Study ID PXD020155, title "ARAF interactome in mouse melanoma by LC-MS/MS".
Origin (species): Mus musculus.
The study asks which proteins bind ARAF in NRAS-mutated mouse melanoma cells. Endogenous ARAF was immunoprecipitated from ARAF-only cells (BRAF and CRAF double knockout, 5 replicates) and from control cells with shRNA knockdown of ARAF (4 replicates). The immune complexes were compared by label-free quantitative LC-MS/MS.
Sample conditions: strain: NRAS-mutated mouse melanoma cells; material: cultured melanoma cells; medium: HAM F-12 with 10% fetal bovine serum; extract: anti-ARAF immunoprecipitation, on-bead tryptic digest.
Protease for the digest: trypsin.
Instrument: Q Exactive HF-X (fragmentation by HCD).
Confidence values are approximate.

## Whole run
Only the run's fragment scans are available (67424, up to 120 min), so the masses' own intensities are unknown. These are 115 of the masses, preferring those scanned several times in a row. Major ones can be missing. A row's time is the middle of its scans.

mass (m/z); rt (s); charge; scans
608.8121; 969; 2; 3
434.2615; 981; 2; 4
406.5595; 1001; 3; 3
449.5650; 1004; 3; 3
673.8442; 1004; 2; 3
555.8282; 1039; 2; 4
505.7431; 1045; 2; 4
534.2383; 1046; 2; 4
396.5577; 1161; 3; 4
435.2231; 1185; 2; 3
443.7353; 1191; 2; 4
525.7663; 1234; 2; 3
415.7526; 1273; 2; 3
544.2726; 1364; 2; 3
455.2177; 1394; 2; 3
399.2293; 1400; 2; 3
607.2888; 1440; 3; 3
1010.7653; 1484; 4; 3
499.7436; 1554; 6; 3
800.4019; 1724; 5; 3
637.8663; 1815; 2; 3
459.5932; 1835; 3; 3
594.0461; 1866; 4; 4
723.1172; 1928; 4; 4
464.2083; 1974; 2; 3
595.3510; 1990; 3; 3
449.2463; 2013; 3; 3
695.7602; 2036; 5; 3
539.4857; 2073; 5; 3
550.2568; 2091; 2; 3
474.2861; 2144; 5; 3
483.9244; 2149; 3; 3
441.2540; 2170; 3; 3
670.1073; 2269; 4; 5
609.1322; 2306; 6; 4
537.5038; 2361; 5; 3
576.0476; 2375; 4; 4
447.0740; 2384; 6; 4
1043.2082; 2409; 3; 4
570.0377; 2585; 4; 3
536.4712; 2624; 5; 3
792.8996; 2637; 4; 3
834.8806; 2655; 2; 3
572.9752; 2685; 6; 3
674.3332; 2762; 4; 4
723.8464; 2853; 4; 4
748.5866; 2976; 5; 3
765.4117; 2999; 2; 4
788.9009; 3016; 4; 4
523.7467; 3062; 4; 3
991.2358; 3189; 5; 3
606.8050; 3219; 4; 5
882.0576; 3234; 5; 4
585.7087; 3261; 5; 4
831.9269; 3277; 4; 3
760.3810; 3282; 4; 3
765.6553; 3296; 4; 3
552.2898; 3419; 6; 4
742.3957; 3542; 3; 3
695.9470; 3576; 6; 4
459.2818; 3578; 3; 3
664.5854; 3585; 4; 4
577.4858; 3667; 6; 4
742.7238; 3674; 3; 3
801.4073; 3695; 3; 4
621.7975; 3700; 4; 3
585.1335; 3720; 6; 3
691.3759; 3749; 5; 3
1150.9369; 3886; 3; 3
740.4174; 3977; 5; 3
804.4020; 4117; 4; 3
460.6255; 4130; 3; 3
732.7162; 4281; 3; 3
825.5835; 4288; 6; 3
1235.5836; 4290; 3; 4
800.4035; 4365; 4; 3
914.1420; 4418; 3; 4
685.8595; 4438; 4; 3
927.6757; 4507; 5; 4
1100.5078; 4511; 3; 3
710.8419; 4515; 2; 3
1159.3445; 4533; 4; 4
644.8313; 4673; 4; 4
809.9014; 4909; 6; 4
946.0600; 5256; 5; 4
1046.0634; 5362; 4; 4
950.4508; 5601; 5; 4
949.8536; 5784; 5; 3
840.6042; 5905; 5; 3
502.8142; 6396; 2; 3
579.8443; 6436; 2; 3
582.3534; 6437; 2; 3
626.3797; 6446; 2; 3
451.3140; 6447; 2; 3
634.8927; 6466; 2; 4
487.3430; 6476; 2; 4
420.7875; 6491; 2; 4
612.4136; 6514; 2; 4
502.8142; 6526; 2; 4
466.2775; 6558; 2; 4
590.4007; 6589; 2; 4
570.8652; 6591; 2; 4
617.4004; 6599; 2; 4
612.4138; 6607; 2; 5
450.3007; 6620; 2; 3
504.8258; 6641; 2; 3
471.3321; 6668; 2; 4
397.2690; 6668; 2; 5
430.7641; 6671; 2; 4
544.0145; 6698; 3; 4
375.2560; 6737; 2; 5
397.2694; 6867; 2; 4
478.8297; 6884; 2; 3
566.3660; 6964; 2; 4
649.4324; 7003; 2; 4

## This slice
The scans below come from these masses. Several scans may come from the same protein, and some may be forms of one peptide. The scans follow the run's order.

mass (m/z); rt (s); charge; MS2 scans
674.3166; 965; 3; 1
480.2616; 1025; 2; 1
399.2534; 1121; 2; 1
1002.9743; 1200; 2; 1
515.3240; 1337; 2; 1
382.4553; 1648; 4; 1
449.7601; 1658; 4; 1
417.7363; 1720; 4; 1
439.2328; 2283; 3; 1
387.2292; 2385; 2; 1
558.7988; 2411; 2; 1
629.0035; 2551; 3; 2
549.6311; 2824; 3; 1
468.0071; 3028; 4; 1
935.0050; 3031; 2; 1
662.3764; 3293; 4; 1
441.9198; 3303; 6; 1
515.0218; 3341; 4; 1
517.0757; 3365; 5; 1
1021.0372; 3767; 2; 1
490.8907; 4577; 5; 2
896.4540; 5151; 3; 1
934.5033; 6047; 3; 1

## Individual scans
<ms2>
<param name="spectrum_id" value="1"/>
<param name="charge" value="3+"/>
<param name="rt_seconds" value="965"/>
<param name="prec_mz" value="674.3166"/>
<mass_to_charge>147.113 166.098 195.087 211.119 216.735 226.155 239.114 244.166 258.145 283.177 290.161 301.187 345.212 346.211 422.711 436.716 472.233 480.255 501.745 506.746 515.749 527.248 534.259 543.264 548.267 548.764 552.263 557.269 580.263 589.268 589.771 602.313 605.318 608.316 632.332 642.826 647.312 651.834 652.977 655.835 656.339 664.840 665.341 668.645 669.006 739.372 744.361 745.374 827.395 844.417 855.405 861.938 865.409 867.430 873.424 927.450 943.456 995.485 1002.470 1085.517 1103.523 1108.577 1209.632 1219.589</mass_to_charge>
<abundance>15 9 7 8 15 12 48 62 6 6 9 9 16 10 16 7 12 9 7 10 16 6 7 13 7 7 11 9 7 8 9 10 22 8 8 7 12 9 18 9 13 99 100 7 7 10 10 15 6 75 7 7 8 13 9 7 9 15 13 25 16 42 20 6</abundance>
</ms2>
Proposed peptides:
1. KERNTDQASM[+15.9949]PDNTAAQK [very strong]
Source protein: Myosin-9 (Myh9, Q8VDD5) (or a close relative)
Peak identities: y1 147.113; y3 346.211; y6 632.332; y8 844.417; y8²⁺ 422.711; b2 258.145; b6 744.361; b7²⁺ 436.716; b8 943.456; b8²⁺ 472.233; b9²⁺ 515.749; b10²⁺ 589.268; y8-NH3 827.395; y9-CH4SO 927.450; y11-CH4SO 1085.517; b7-NH3 855.405; b9-H2O²⁺ 506.746; b10-H2O²⁺ 580.263; precursor-NH3³⁺ 668.645; b10²⁺ iso1 589.771
Probable second peptide in the scan: HTLQQHQETPK [z=2] - b2 239.114; y2 244.166; y3 345.212; b4 480.255; y5 602.313; b5 608.316; y6 739.372; b6 745.374; y7 867.430; y8 995.485; b8 1002.470; b9 1103.523; y9 1108.577

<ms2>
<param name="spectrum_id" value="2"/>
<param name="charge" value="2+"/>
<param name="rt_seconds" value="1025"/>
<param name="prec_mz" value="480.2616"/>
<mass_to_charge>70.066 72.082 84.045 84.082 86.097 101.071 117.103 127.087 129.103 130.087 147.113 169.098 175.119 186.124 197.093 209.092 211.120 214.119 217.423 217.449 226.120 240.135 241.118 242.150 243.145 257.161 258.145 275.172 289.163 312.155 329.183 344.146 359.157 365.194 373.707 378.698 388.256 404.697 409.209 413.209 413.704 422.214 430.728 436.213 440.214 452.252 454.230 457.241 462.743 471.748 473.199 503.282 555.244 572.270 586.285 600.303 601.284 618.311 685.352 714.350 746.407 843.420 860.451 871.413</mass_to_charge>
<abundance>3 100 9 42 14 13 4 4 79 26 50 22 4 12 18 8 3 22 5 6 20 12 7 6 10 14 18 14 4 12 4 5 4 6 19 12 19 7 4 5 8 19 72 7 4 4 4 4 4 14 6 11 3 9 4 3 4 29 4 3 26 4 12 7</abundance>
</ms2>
Proposed peptides:
1. VNKDDIQK [very strong]
Source protein: Myosin-9 (Myh9, Q8VDD5) (or a close relative)
Peak identities: y1 147.113; y2 275.172; y3 388.256; y4 503.282; y5 618.311; y6 746.407; y6²⁺ 373.707; y7 860.451; y7²⁺ 430.728; b2 214.119; b4 457.241; b5 572.270; b6 685.352; y1-H2O 129.103; y1-NH3 130.087; y2-H2O 257.161; y2-NH3 258.145; y5-H2O 600.303; y5-NH3 601.284; y6-NH3²⁺ 365.194; y7-NH3 843.420; y7-NH3²⁺ 422.214; b2-NH3 197.093; b4-NH3 440.214; b5-NH3 555.244; a2 186.124; precursor-NH3²⁺ 471.748; internal IQ 242.150; internal NK 243.145; internal DDI 344.146; internal KDD 359.157; internal NKDD 473.199; imm(V) 72.082; imm(Q-NH3) 84.045; imm(K-NH3) 84.082; imm(L/I) 86.097; imm(Q) 101.071

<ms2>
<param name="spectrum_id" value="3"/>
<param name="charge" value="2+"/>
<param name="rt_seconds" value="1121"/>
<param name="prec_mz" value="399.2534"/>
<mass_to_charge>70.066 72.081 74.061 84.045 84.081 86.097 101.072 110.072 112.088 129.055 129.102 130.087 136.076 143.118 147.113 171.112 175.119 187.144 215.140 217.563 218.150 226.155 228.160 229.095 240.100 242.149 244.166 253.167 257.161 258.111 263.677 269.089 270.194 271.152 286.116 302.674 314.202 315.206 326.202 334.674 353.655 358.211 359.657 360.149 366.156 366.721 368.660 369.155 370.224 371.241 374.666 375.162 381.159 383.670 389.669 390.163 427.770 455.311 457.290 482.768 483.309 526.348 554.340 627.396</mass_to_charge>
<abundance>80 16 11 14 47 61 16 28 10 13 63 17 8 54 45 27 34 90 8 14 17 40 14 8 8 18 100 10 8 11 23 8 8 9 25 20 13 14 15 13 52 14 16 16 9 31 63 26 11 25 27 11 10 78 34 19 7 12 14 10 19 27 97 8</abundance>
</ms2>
Proposed peptides:
1. GGRVIAPK [moderate]
Source protein: Leydig cell tumor 10 kDa protein homolog (D8Ertd738e, Q8R1F0), if the peptide is right
Peak identities: y1 147.113; y2 244.166; y3 315.206; b3 271.152; b4 370.224; b5 483.309; b6 554.340; b7²⁺ 326.202; y1-H2O 129.102; y1-NH3 130.087; y2-H2O 226.155; a5 455.311; a6 526.348; imm(P) 70.066; imm(V) 72.081; imm(K-NH3) 84.081; imm(L/I) 86.097; imm(R-NH3) 112.088

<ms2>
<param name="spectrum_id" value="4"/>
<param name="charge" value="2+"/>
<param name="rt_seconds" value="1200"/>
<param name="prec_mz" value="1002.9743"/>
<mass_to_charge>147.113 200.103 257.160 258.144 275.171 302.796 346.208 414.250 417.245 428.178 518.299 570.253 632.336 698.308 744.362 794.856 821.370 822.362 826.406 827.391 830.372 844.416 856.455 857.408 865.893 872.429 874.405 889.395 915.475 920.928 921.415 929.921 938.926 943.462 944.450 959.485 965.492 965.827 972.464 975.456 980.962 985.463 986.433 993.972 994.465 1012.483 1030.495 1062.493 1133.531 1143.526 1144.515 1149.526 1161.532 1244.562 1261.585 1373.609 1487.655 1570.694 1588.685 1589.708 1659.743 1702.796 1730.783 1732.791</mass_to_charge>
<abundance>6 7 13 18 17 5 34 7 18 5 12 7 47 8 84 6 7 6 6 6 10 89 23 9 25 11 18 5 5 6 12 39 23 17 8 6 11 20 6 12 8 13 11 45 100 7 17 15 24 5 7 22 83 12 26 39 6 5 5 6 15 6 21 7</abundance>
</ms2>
Against scan 1, this peptide measures about 15.99 Da lighter. Shared peaks include scan 1's b2, b6, b8, y1, y3, y6 and y8.
Proposed peptides:
1. KERNTDQASMPDNTAAQK [very strong]
Source protein: Myosin-9 (Myh9, Q8VDD5) (or a close relative)
Peak identities: y1 147.113; y2 275.171; y3 346.208; y4 417.245; y5 518.299; y6 632.336; y8 844.416; y9 975.456; y10 1062.493; y11 1133.531; y12 1261.585; y16²⁺ 874.405; y17²⁺ 938.926; b2 258.144; b3 414.250; b6 744.362; b7 872.429; b8 943.462; b9 1030.495; b10 1161.532; b12 1373.609; b13 1487.655; b14²⁺ 794.856; b15 1659.743; b15²⁺ 830.372; b16 1730.783; b16²⁺ 865.893; b17²⁺ 929.921; y2-H2O 257.160; y8-H2O 826.406; y8-NH3 827.391; y12-NH3 1244.562; b9-H2O 1012.483; b10-H2O 1143.526; b10-NH3 1144.515; b14-H2O 1570.694; b15-H2O²⁺ 821.370; b17-NH3²⁺ 921.415; precursor-H2O²⁺ 993.972; precursor-NH3²⁺ 994.465; internal QA 200.103; internal PDNT 428.178; internal PDNTAA 570.253

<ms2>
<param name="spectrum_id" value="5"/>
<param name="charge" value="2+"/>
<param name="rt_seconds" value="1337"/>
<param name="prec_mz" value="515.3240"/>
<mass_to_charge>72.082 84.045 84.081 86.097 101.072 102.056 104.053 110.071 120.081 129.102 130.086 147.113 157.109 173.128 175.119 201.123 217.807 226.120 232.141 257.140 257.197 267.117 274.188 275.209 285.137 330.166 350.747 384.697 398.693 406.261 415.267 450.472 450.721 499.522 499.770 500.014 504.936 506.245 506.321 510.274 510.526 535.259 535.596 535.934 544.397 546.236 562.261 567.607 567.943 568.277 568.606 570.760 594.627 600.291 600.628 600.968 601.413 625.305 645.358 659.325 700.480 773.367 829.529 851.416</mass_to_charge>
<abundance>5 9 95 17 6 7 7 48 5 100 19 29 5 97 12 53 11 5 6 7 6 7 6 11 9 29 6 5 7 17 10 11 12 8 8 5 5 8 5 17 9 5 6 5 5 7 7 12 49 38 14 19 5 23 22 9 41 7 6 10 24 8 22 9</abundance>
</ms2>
Proposed peptides:
1. SLEVGIRKK [very strong]
Source protein: Leydig cell tumor 10 kDa protein homolog (D8Ertd738e, Q8R1F0)
Peak identities: y1 147.113; y2 275.209; y4 544.397; y5 601.413; y6 700.480; y6²⁺ 350.747; y7 829.529; y7²⁺ 415.267; b2 201.123; b3 330.166; y1-H2O 129.102; y1-NH3 130.086; y2-H2O 257.197; y7-H2O²⁺ 406.261; a2 173.128; precursor-H2O²⁺ 506.321; imm(V) 72.082; imm(E-H2O) 84.045; imm(K-NH3) 84.081; imm(L/I) 86.097; imm(E) 102.056

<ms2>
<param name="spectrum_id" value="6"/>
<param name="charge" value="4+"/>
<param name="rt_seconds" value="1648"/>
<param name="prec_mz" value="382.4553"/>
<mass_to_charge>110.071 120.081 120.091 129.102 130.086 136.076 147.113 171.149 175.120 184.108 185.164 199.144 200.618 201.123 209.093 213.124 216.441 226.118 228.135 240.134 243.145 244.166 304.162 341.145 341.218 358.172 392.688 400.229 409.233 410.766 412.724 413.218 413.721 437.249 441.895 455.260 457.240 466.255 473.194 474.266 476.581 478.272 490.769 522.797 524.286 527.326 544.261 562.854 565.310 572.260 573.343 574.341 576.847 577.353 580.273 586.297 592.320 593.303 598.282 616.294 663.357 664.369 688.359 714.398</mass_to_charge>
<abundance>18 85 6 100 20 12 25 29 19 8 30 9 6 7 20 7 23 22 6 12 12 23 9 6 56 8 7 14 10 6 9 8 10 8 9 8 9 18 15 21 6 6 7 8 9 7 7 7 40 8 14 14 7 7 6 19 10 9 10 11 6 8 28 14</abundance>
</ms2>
Relative to scan 2, this peptide measures about 567.28 Da heavier. Shared peaks include that scan's b4, b5 and y1.
Proposed peptides:
1. VNKDDIQKMNPPK [very strong]
Source protein: Myosin-9 (Myh9, Q8VDD5) (or a close relative)
Peak identities: y1 147.113; y2 244.166; y3 341.218; y4 455.260; y4²⁺ 228.135; y5 586.297; y6 714.398; y8²⁺ 478.272; y10²⁺ 593.303; y12³⁺ 476.581; b4 457.240; b5 572.260; y1-H2O 129.102; y1-NH3 130.086; y4-H2O 437.249; y7-NH3²⁺ 413.218; internal NKD 358.172; internal NKDD 473.194

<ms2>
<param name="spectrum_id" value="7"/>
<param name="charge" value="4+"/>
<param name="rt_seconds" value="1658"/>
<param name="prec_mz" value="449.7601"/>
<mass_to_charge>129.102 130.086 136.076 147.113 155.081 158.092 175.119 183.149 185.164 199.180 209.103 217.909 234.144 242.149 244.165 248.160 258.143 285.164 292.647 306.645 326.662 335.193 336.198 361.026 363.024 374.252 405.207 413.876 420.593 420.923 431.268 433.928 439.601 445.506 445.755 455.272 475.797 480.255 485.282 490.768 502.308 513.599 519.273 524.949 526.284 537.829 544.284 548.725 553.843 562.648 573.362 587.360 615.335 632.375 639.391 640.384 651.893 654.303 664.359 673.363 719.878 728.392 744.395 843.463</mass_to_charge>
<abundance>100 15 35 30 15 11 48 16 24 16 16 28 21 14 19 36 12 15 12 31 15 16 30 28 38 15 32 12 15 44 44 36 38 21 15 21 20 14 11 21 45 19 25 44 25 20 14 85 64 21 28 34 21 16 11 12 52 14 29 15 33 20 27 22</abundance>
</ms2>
Proposed peptides:
1. KVIQYLAHVASSHKSK [very strong]
Source protein: Myosin-9 (Myh9, Q8VDD5)
Peak identities: y1 147.113; y2 234.144; y6 673.363; y7 744.395; y8 843.463; y9²⁺ 490.768; y10²⁺ 526.284; y12²⁺ 664.359; y13²⁺ 728.392; b5 632.375; y1-H2O 129.102; y1-NH3 130.086; y13-NH3²⁺ 719.878; precursor-NH3⁴⁺ 445.506; imm(Y) 136.076; precursor-NH3⁴⁺ iso1 445.755

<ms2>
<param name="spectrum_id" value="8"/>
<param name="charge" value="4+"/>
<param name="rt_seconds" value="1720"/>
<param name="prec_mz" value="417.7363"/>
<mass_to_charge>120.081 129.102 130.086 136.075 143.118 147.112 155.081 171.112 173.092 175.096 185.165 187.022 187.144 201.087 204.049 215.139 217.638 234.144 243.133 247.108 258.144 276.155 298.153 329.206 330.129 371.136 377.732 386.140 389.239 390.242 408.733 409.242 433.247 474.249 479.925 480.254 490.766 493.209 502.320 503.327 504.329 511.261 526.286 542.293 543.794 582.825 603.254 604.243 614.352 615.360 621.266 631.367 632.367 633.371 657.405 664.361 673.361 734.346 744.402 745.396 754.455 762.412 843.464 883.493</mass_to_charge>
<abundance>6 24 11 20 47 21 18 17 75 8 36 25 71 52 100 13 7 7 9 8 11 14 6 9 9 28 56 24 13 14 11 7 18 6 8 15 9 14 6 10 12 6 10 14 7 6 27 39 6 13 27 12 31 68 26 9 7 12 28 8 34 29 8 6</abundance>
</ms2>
Compared with scan 7, the neutral mass is about 128.10 Da lighter. The peaks in common include that scan's y1, y2, y6, y7, y8, y9²⁺, y10²⁺ and y12²⁺.
Proposed peptides:
1. VIQYLAHVASSHKSK [strong]
Source protein: Myosin-9 (Myh9, Q8VDD5)
Peak identities: y1 147.112; y2 234.144; y6 673.361; y7 744.402; y8 843.464; y9²⁺ 490.766; y10²⁺ 526.286; y11²⁺ 582.825; y12²⁺ 664.361; y1-H2O 129.102; y1-NH3 130.086; a2 185.165; imm(Y) 136.075
Probable second peptide in the scan: AVAEEPPGLRSK [z=3] - b2 171.112; y3 390.242; y4 503.327; y6 657.405; y7 754.455; y8 883.493

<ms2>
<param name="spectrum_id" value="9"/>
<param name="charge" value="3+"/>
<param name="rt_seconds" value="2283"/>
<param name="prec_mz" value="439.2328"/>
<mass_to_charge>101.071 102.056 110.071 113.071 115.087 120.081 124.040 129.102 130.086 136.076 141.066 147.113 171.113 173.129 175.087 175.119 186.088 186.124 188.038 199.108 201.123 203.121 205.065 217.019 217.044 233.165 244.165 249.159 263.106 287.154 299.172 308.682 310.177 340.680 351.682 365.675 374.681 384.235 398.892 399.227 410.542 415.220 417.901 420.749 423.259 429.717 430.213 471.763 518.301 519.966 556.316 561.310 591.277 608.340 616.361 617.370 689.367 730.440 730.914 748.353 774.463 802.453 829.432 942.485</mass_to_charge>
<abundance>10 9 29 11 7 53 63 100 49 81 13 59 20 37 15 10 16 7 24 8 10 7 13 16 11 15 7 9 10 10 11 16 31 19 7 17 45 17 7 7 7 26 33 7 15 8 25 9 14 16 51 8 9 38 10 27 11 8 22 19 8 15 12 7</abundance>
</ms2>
Proposed peptides:
1. GM[+15.9949]FRTVGQLYK [very strong]
Source protein: Myosin-9 (Myh9, Q8VDD5) (or a close relative)
Peak identities: y1 147.113; y2 310.177; y3 423.259; y5 608.340; y9²⁺ 556.316; b2 205.065; y1-H2O 129.102; y1-NH3 130.086; b2-CH4SO 141.066; b8-CH4SO 829.432; precursor-CH4SO³⁺ 417.901; internal GQL 299.172; imm(Q) 101.071; imm(F) 120.081; imm(Y) 136.076

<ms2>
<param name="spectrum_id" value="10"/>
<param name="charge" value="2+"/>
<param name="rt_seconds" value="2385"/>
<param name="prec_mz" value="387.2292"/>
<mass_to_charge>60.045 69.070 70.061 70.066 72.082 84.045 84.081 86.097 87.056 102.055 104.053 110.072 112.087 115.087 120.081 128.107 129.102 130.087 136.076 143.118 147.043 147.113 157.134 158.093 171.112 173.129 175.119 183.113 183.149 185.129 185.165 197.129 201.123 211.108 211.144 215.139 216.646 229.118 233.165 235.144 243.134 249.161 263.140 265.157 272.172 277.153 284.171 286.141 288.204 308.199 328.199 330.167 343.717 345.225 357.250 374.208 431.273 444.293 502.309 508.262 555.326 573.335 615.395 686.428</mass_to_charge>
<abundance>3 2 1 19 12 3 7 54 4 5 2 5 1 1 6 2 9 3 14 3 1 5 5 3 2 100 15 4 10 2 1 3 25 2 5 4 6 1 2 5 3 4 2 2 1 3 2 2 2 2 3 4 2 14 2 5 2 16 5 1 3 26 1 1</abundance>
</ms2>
Against scan 5, this peptide measures about 256.19 Da lighter. Shared peaks include that scan's b2 and b3. Shifted by that mass: that scan's y4 to 288.204 (y2 here), y5 to 345.225 (y3 here), y6 to 444.293 (y4 here), y7 to 573.335 (y5 here).
Proposed peptides:
1. SLEVGIR [very strong]
Source protein: Leydig cell tumor 10 kDa protein homolog (D8Ertd738e, Q8R1F0)
Peak identities: y1 175.119; y2 288.204; y3 345.225; y4 444.293; y5 573.335; y6 686.428; y6²⁺ 343.717; b2 201.123; b3 330.167; y1-NH3 158.093; y3-NH3 328.199; y5-H2O 555.326; b2-H2O 183.113; a1 60.045; a2 173.129; internal GI-CO 143.118; internal GI 171.112; internal EV-H2O 211.108; internal LE-CO 215.139; internal EV 229.118; internal LE 243.134; internal EVG 286.141; imm(V) 72.082; imm(E-H2O) 84.045; imm(L/I) 86.097; imm(E) 102.055; imm(R-NH3) 112.087

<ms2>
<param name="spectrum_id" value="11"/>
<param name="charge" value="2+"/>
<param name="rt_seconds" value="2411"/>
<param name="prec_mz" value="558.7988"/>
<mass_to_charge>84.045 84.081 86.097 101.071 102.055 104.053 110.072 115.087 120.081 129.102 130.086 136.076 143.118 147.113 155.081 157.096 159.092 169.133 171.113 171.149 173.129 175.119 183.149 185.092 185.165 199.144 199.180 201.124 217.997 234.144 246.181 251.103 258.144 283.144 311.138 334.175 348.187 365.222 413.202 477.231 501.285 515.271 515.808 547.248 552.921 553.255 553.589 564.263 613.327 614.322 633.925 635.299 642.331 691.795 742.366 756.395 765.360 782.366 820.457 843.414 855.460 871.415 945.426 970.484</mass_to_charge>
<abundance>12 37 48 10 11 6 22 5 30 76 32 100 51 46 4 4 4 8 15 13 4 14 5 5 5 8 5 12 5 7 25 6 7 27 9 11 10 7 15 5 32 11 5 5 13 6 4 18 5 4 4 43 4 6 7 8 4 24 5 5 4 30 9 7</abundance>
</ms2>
Proposed peptides:
1. DIRIDEEVK [very strong]
Source protein: 3'-5' RNA helicase YTHDC2 (Ythdc2, B2RR83)
Peak identities: y1 147.113; y2 246.181; y8²⁺ 501.285; b5 613.327; b6 742.366; b7 871.415; b8 970.484; y1-H2O 129.102; y1-NH3 130.086; b8-NH3²⁺ 477.231; a2 201.124; imm(E-H2O) 84.045; imm(K-NH3) 84.081; imm(L/I) 86.097; imm(E) 102.055

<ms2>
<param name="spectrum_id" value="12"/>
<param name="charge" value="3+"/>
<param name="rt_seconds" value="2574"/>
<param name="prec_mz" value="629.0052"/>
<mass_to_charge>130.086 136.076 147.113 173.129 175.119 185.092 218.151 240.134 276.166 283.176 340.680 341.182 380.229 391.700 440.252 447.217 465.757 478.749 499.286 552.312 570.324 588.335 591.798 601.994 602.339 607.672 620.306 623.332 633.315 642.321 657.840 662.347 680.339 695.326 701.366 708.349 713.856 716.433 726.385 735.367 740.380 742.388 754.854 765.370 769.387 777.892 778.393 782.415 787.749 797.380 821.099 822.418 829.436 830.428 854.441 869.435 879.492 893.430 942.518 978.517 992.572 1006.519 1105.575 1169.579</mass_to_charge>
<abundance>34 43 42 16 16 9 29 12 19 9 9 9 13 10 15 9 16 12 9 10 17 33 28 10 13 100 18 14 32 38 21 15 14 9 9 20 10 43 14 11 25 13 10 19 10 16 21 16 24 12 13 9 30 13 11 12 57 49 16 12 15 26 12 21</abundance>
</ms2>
Compared with scan 9, the neutral mass is about 569.32 Da heavier. Recurring here: that scan's y1. Shifted by that mass: scan 9's y2 to 879.492 (y7 here), y3 to 992.572 (y8 here).
Proposed peptides:
1. GM[+15.9949]FRTVGQLYKEQLAK [very strong]
Source protein: Myosin-9 (Myh9, Q8VDD5)
Peak identities: y1 147.113; y2 218.151; y5 588.335; y6 716.433; y7 879.492; y7²⁺ 440.252; y8 992.572; b6 708.349; b7 765.370; b8 893.430; b8²⁺ 447.217; b9 1006.519; b10 1169.579; b12²⁺ 713.856; b13²⁺ 777.892; y1-NH3 130.086; y5-H2O 570.324; y9-NH3²⁺ 552.312; b8-CH4SO 829.436; b9-CH4SO 942.518; b10-CH4SO 1105.575; b13-NH3²⁺ 769.387; a9 978.517; precursor-CH4SO³⁺ 607.672; precursor-NH3³⁺ 623.332; internal KEQL 499.286; imm(Y) 136.076; b13²⁺ iso1 778.393

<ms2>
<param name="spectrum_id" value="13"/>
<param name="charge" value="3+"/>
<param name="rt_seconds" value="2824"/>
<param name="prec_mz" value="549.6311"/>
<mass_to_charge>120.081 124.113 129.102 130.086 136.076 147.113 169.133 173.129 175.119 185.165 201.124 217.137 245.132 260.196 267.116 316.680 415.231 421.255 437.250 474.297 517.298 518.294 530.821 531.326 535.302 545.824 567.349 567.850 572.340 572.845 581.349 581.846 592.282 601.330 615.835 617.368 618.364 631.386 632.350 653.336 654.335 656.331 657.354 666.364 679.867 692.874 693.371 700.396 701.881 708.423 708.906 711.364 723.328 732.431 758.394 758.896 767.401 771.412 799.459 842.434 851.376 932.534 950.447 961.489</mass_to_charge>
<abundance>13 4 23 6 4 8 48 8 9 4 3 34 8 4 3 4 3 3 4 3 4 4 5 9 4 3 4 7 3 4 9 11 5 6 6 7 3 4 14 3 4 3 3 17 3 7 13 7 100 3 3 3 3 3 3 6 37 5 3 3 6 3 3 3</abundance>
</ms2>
Proposed peptides:
1. LMATLRNTNPNFVR [very strong]
Source protein: Myosin-9 (Myh9, Q8VDD5) (or a close relative)
Peak identities: y1 175.119; y3 421.255; y4 535.302; y5 632.350; y5²⁺ 316.680; y8 961.489; y10²⁺ 615.835; y11²⁺ 666.364; y12²⁺ 701.881; y13²⁺ 767.401; b2 245.132; y11-H2O²⁺ 657.354; y12-H2O²⁺ 692.874; y12-NH3²⁺ 693.371; y13-H2O²⁺ 758.394; a2 217.137; imm(F) 120.081
Probable second peptide in the scan: SRGSFGMQVVSVGGPGK [z=3] - y1 147.113; y5 415.231; b6 592.282; y7 601.330; y8 700.396; b7 723.328; b9 950.447

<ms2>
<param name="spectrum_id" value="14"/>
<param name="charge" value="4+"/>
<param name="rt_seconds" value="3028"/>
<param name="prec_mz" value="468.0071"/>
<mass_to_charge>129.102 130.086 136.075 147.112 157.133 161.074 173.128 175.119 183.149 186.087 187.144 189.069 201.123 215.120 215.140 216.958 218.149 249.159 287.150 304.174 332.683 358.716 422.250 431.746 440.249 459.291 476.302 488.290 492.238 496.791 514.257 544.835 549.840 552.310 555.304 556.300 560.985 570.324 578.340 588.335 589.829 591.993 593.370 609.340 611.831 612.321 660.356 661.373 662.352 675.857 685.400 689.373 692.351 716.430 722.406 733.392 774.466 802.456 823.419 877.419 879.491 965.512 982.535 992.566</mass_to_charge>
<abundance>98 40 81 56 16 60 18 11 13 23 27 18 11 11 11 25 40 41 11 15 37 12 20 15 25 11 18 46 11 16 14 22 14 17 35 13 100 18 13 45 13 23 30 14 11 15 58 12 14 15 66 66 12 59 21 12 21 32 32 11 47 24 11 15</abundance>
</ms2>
Compared with scan 12, the neutral mass is about 15.99 Da lighter. The peaks in common include scan 12's y1, y2, y5, y6, y7, y7²⁺ and y8. Moved by the same mass: that scan's b6 to 692.351.
Proposed peptides:
1. GMFRTVGQLYKEQLAK [very strong]
Source protein: Myosin-9 (Myh9, Q8VDD5)
Peak identities: y1 147.112; y2 218.149; y4 459.291; y5 588.335; y6 716.430; y6²⁺ 358.716; y7 879.491; y7²⁺ 440.249; y8 992.566; y8²⁺ 496.791; y14³⁺ 560.985; b2 189.069; b4 492.238; b6 692.351; y1-H2O 129.102; y1-NH3 130.086; y2-NH3 201.123; y5-H2O 570.324; y9-NH3²⁺ 552.310; a2 161.074; internal GQ 186.087; internal FR 304.174; imm(Y) 136.075

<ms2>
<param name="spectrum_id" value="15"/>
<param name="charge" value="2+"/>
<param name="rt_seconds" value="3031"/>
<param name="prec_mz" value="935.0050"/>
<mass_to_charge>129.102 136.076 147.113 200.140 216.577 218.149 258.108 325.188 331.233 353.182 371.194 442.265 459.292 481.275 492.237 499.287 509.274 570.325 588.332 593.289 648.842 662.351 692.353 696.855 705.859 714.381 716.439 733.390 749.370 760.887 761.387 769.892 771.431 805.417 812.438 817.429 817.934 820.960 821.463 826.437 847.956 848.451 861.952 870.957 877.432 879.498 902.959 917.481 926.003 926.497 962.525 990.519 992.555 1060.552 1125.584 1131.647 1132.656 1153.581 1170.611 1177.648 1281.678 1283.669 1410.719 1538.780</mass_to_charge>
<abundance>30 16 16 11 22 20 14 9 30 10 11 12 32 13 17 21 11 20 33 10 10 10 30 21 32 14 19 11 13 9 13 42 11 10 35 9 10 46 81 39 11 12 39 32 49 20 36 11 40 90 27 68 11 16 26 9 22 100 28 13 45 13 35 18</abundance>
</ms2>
The same neutral mass as scan 14, in a different charge state and at about the same time. Recurring here: that scan's b4, b6, y1, y2, y4, y5 and y7.
Proposed peptides:
1. GMFRTVGQLYKEQLAK [very strong]
Source protein: Myosin-9 (Myh9, Q8VDD5)
Peak identities: y1 147.113; y2 218.149; y3 331.233; y4 459.292; y5 588.332; y7 879.498; y10 1177.648; b4 492.237; b5 593.289; b6 692.353; b7 749.370; b8 877.432; b9 990.519; b10 1153.581; b11 1281.678; b12 1410.719; b12²⁺ 705.859; b13 1538.780; b13²⁺ 769.892; b14²⁺ 826.437; b15²⁺ 861.952; y1-H2O 129.102; y2-H2O 200.140; y4-NH3 442.265; y5-H2O 570.325; b12-H2O²⁺ 696.855; b13-H2O²⁺ 760.887; b13-NH3²⁺ 761.387; b14-H2O²⁺ 817.429; a9 962.525; a10 1125.584; precursor-H2O²⁺ 926.003; precursor-NH3²⁺ 926.497; internal EQ 258.108; internal EQL-H2O 353.182; internal EQL 371.194; internal KEQL 499.287; imm(Y) 136.076; b14-H2O²⁺ iso1 817.934

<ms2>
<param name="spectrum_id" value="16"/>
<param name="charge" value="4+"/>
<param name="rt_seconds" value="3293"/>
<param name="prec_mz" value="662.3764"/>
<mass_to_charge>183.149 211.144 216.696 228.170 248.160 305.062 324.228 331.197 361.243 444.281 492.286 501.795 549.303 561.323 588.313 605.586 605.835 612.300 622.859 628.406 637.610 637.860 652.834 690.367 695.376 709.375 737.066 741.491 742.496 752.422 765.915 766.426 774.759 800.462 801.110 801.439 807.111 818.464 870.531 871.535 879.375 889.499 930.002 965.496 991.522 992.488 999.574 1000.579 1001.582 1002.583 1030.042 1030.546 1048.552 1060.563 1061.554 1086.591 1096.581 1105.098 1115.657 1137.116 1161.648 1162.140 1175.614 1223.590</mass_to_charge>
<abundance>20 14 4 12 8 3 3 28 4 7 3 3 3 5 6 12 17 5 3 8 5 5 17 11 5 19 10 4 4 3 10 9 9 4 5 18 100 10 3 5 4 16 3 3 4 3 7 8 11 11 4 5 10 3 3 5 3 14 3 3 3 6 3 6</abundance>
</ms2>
Proposed peptides:
1. VKPLLNSIRHEDELLAKEAELTK [very strong]
Source protein: Myosin-9 (Myh9, Q8VDD5)
Peak identities: y2 248.160; y3 361.243; y5 561.323; y6 690.367; y7 818.464; y8 889.499; y9 1002.583; y9²⁺ 501.795; y10 1115.657; y11²⁺ 622.859; y17²⁺ 991.522; y18²⁺ 1048.552; y19²⁺ 1105.098; y19³⁺ 737.066; y20³⁺ 774.759; y21³⁺ 807.111; y21⁴⁺ 605.586; y22⁴⁺ 637.610; b2 228.170; y7-NH3 801.439; y19-NH3²⁺ 1096.581; b2-NH3 211.144; internal PLL 324.228; y21⁴⁺ iso1 605.835; y22⁴⁺ iso1 637.860

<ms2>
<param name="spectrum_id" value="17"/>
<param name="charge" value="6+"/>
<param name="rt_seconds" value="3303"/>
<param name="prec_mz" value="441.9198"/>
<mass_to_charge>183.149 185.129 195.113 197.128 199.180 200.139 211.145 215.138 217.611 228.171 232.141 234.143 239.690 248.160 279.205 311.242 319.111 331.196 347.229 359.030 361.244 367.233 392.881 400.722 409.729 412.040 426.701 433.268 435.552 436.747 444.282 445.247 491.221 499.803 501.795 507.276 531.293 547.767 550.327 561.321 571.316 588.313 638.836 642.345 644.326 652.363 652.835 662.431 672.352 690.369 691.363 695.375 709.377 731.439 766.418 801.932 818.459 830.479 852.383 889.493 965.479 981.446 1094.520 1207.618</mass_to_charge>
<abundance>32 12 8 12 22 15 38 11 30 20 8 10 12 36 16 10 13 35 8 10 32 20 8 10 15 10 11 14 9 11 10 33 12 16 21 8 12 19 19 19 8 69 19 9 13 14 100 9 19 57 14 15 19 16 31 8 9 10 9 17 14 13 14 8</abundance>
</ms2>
The same neutral mass as scan 16, in a different charge state and at about the same time. Recurring here: scan 16's b2, y2, y3, y5, y6, y7, y8 and y9²⁺.
Proposed peptides:
1. VKPLLNSIRHEDELLAKEAELTK [strong]
Source protein: Myosin-9 (Myh9, Q8VDD5)
Peak identities: y2 248.160; y3 361.244; y5 561.321; y6 690.369; y7 818.459; y7²⁺ 409.729; y8 889.493; y8²⁺ 445.247; y9²⁺ 501.795; b2 228.171; b13²⁺ 766.418; y6-H2O 672.352; y7-H2O²⁺ 400.722; y8-NH3²⁺ 436.747; b2-NH3 211.145

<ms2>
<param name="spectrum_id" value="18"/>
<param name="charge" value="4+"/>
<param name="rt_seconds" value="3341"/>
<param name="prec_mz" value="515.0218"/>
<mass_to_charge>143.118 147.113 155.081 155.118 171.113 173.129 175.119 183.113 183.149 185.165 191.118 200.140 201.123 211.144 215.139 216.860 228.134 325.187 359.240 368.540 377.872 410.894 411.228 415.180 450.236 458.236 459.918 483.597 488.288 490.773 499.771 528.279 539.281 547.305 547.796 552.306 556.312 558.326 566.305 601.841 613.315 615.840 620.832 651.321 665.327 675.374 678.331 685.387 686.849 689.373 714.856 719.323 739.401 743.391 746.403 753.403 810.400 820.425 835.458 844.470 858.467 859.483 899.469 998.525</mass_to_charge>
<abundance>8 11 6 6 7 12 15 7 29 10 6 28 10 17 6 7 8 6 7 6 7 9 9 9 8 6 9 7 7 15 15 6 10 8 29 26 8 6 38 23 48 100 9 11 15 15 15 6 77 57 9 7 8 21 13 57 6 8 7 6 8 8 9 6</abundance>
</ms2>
Proposed peptides:
1. NLPIYSEEIVEM[+15.9949]YKGKK [very strong]
Source protein: Myosin-9 (Myh9, Q8VDD5)
Peak identities: y1 147.113; y7 899.469; y7²⁺ 450.236; y8 998.525; y8²⁺ 499.771; y9²⁺ 556.312; y10²⁺ 620.832; y13²⁺ 810.400; y15⁴⁺ 458.236; b2 228.134; b3 325.187; y6-NH3 753.403; y9-H2O²⁺ 547.305; y9-NH3²⁺ 547.796; a2 200.140; internal PIYSEE 719.323

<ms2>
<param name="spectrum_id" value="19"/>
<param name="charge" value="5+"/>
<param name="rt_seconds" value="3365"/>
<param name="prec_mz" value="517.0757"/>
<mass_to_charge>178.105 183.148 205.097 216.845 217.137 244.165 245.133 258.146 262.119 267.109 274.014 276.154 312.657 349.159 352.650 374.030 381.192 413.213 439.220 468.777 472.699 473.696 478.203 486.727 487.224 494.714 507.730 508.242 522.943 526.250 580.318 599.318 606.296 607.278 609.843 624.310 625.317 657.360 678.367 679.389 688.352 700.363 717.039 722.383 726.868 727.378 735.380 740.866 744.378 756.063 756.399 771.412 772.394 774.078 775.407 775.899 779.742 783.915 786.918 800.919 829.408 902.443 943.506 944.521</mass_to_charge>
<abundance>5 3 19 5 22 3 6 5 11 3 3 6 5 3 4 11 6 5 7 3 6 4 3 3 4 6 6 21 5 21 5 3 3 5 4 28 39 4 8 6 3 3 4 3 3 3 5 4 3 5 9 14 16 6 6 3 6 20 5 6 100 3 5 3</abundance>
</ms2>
Proposed peptides:
1. LMATLRNTNPNFVRCIIPNHEK [strong]
Source protein: Myosin-9 (Myh9, Q8VDD5) (or a close relative)
Peak identities: y2 276.154; y3 413.213; y5 624.310; y5²⁺ 312.657; y11²⁺ 678.367; y12²⁺ 735.380; y13²⁺ 783.915; y13³⁺ 522.943; y18³⁺ 722.383; y19³⁺ 756.063; y20³⁺ 779.742; b2 245.133; y2-H2O 258.146; y5-H2O 606.296; y5-NH3 607.278; y12-NH3²⁺ 726.868; y13-NH3²⁺ 775.407; a2 217.137; internal PNH 349.159; internal PNHE 478.203; y19³⁺ iso1 756.399

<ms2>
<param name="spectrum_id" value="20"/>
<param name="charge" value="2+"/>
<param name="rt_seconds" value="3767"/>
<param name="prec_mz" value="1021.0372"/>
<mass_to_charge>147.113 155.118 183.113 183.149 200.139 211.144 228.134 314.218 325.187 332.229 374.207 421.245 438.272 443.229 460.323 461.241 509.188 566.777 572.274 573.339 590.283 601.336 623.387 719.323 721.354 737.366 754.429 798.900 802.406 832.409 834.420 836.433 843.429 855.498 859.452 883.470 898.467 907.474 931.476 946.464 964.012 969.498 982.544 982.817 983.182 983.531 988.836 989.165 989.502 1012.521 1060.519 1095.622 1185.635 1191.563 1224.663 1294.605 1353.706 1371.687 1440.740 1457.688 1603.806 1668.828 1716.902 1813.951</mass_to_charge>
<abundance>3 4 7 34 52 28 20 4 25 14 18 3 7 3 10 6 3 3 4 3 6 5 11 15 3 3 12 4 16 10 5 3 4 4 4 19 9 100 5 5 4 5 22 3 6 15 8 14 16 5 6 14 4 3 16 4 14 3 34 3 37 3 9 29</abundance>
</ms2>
Compared with scan 18, this peptide measures about 16.00 Da lighter. The peaks in common include that scan's b2, b3 and y1. Moved by the same mass, divided by the ion's charge: scan 18's y7 to 883.470, y8 to 982.544, y13²⁺ to 802.406.
Proposed peptides:
1. NLPIYSEEIVEMYKGKK [very strong]
Source protein: Myosin-9 (Myh9, Q8VDD5)
Peak identities: y1 147.113; y3 332.229; y4 460.323; y5 623.387; y6 754.429; y7 883.470; y8 982.544; y9 1095.622; y10 1224.663; y11 1353.706; y12 1440.740; y13 1603.806; y13²⁺ 802.406; y14 1716.902; y15 1813.951; y15²⁺ 907.474; y16²⁺ 964.012; b2 228.134; b3 325.187; b4 438.272; b5 601.336; y3-H2O 314.218; y15-H2O²⁺ 898.467; b4-NH3 421.245; a2 200.139; a5 573.339; precursor-NH3²⁺ 1012.521; internal LP-CO 183.149; internal LP 211.144; internal PIY 374.207; internal PIYS 461.241; internal YSEE 509.188; internal PIYSE 590.283; internal PIYSEE 719.323

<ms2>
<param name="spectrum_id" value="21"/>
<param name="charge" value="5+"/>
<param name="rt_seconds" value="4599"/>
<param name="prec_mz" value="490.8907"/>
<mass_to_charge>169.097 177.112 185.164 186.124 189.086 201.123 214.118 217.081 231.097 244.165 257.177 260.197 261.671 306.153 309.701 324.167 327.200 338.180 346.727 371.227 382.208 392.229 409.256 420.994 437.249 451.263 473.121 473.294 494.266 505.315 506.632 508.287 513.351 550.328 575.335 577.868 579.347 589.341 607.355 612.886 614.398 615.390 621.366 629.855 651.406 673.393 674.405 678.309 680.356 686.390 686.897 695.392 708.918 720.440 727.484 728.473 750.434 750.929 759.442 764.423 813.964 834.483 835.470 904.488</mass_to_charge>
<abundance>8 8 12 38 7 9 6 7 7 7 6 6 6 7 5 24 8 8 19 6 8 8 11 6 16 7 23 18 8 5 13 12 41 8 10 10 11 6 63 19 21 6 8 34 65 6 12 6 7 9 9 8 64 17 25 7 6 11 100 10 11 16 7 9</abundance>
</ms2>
Proposed peptides:
1. VSHLLGINVTDFTRGILTPRIK [very strong]
Source protein: Myosin-9 (Myh9, Q8VDD5)
Peak identities: y2 260.197; y4 513.351; y4²⁺ 257.177; y5 614.398; y6 727.484; y10²⁺ 577.868; y11²⁺ 651.406; y12²⁺ 708.918; y13²⁺ 759.442; y13³⁺ 506.632; b3 324.167; b4 437.249; b6 607.355; b7 720.440; b8 834.483; y13-H2O²⁺ 750.434; y13-NH3²⁺ 750.929; b2-H2O 169.097; b3-H2O 306.153; b6-H2O 589.341; a4 409.256; internal NV-CO 186.124; internal TD-CO 189.086; internal VT 201.123; internal NV 214.118; internal TD 217.081; internal INV 327.200; internal SHL 338.180; internal SHLL 451.263

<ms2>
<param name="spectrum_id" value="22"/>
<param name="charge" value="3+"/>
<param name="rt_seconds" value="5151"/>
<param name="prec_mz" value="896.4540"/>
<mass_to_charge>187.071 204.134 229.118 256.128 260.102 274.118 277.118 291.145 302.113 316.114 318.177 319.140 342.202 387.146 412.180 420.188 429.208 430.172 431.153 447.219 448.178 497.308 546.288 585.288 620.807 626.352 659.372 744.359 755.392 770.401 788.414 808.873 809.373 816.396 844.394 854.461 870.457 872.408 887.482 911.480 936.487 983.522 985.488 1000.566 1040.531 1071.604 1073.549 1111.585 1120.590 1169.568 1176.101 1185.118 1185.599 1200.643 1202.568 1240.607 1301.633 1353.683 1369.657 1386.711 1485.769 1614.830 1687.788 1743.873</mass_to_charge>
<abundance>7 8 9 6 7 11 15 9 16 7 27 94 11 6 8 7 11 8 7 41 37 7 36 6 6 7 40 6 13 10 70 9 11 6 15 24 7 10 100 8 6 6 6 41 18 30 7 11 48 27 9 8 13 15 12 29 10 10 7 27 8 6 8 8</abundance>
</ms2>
Proposed peptides:
1. NGFEPASLKEEVGEEAIVELVENGK [very strong]
Source protein: Myosin-9 (Myh9, Q8VDD5)
Peak identities: y2 204.134; y3 318.177; y4 447.219; y5 546.288; y6 659.372; y7 788.414; y8 887.482; y9 1000.566; y10 1071.604; y11 1200.643; y13 1386.711; y14 1485.769; y15 1614.830; y16 1743.873; y17²⁺ 936.487; y21²⁺ 1120.590; y22²⁺ 1185.118; b3 319.140; b4 448.178; b8 816.396; b11 1202.568; b12 1301.633; b14²⁺ 744.359; b15²⁺ 808.873; b16 1687.788; b16²⁺ 844.394; b22²⁺ 1185.599; y4-H2O 429.208; y7-H2O 770.401; y8-NH3 870.457; y21-H2O²⁺ 1111.585; y22-H2O²⁺ 1176.101; b3-NH3 302.113; b4-H2O 430.172; b4-NH3 431.153; a3 291.145; a4 420.188; internal GE 187.071; internal EV 229.118; internal PAS 256.128; internal FE 277.118; internal GEE 316.114; internal IVE 342.202; internal PASLK 497.308; internal PASLKE 626.352; b15²⁺ iso1 809.373

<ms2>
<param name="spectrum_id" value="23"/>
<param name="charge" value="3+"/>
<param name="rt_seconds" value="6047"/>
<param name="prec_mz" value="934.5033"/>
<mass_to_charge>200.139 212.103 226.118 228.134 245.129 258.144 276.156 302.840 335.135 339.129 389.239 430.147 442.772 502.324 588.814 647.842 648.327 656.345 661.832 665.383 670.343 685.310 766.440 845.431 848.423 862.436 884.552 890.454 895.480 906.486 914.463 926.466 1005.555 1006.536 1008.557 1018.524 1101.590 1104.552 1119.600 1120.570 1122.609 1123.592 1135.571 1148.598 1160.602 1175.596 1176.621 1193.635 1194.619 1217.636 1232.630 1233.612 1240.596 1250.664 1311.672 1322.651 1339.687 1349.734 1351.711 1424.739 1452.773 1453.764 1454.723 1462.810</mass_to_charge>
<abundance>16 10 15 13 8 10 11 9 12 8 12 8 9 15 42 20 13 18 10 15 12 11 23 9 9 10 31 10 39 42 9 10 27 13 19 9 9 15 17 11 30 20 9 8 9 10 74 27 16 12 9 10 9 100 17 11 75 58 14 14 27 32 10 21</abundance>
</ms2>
Proposed peptides:
1. FIRINFDVNGYIVGANIETYLLEK [very strong]
Source protein: Myosin-9 (Myh9, Q8VDD5)
Peak identities: y2 276.156; y3 389.239; y4 502.324; y5 665.383; y6 766.440; y7 895.480; y8 1008.557; y9 1122.609; y10 1193.635; y11 1250.664; y12 1349.734; y13 1462.810; b7 906.486; b8 1005.555; b9 1119.600; b10 1176.621; b10²⁺ 588.814; b11 1339.687; b11²⁺ 670.343; b12 1452.773; b18²⁺ 1018.524; y2-H2O 258.144; y16-NH3²⁺ 890.454; b9-H2O 1101.590; b11-NH3 1322.651; b11-NH3²⁺ 661.832; internal IN-CO 200.139; internal IN 228.134; internal NGY 335.135; b12 iso1 1453.764

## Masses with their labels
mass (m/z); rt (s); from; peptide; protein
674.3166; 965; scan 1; KERNTDQASM[+15.9949]PDNTAAQK; Myh9 (or a close relative)
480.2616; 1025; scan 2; VNKDDIQK; Myh9 (or a close relative)
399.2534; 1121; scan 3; GGRVIAPK (uncertain); D8Ertd738e, if the peptide is right
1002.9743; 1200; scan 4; KERNTDQASMPDNTAAQK; Myh9 (or a close relative)
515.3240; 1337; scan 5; SLEVGIRKK; D8Ertd738e
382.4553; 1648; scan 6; VNKDDIQKMNPPK; Myh9 (or a close relative)
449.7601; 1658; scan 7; KVIQYLAHVASSHKSK; Myh9
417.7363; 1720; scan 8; VIQYLAHVASSHKSK; Myh9
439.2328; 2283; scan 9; GM[+15.9949]FRTVGQLYK; Myh9 (or a close relative)
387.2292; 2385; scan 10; SLEVGIR; D8Ertd738e
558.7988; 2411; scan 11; DIRIDEEVK; Ythdc2
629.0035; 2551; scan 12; GM[+15.9949]FRTVGQLYKEQLAK; Myh9
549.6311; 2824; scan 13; LMATLRNTNPNFVR; Myh9 (or a close relative)
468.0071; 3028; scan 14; GMFRTVGQLYKEQLAK; Myh9
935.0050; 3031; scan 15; GMFRTVGQLYKEQLAK; Myh9
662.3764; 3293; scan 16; VKPLLNSIRHEDELLAKEAELTK; Myh9
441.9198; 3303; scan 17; VKPLLNSIRHEDELLAKEAELTK; Myh9
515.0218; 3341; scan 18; NLPIYSEEIVEM[+15.9949]YKGKK; Myh9
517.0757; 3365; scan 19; LMATLRNTNPNFVRCIIPNHEK; Myh9 (or a close relative)
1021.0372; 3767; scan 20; NLPIYSEEIVEMYKGKK; Myh9
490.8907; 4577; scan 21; VSHLLGINVTDFTRGILTPRIK; Myh9
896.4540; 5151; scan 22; NGFEPASLKEEVGEEAIVELVENGK; Myh9
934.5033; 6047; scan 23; FIRINFDVNGYIVGANIETYLLEK; Myh9

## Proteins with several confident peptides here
- Scans 1, 2, 4, 6, 7, 8, 9, 12, 13, 14, 15, 16, 17, 18, 19, 20, 21, 22 and 23: 14 peptides of Myosin-9 (Myh9, Q8VDD5). These scans cover residues 39-63, 67-79, 126-142, 186-201, 238-261, 356-395, 641-678 and 834-856 of its 1960 residues. 6 of the peptides could also come from a close relative.
- Scans 5 and 10: 2 peptides of Leydig cell tumor 10 kDa protein homolog (D8Ertd738e, Q8R1F0). These scans cover residues 49-57 of its 94 residues. Scan 3 may belong here too.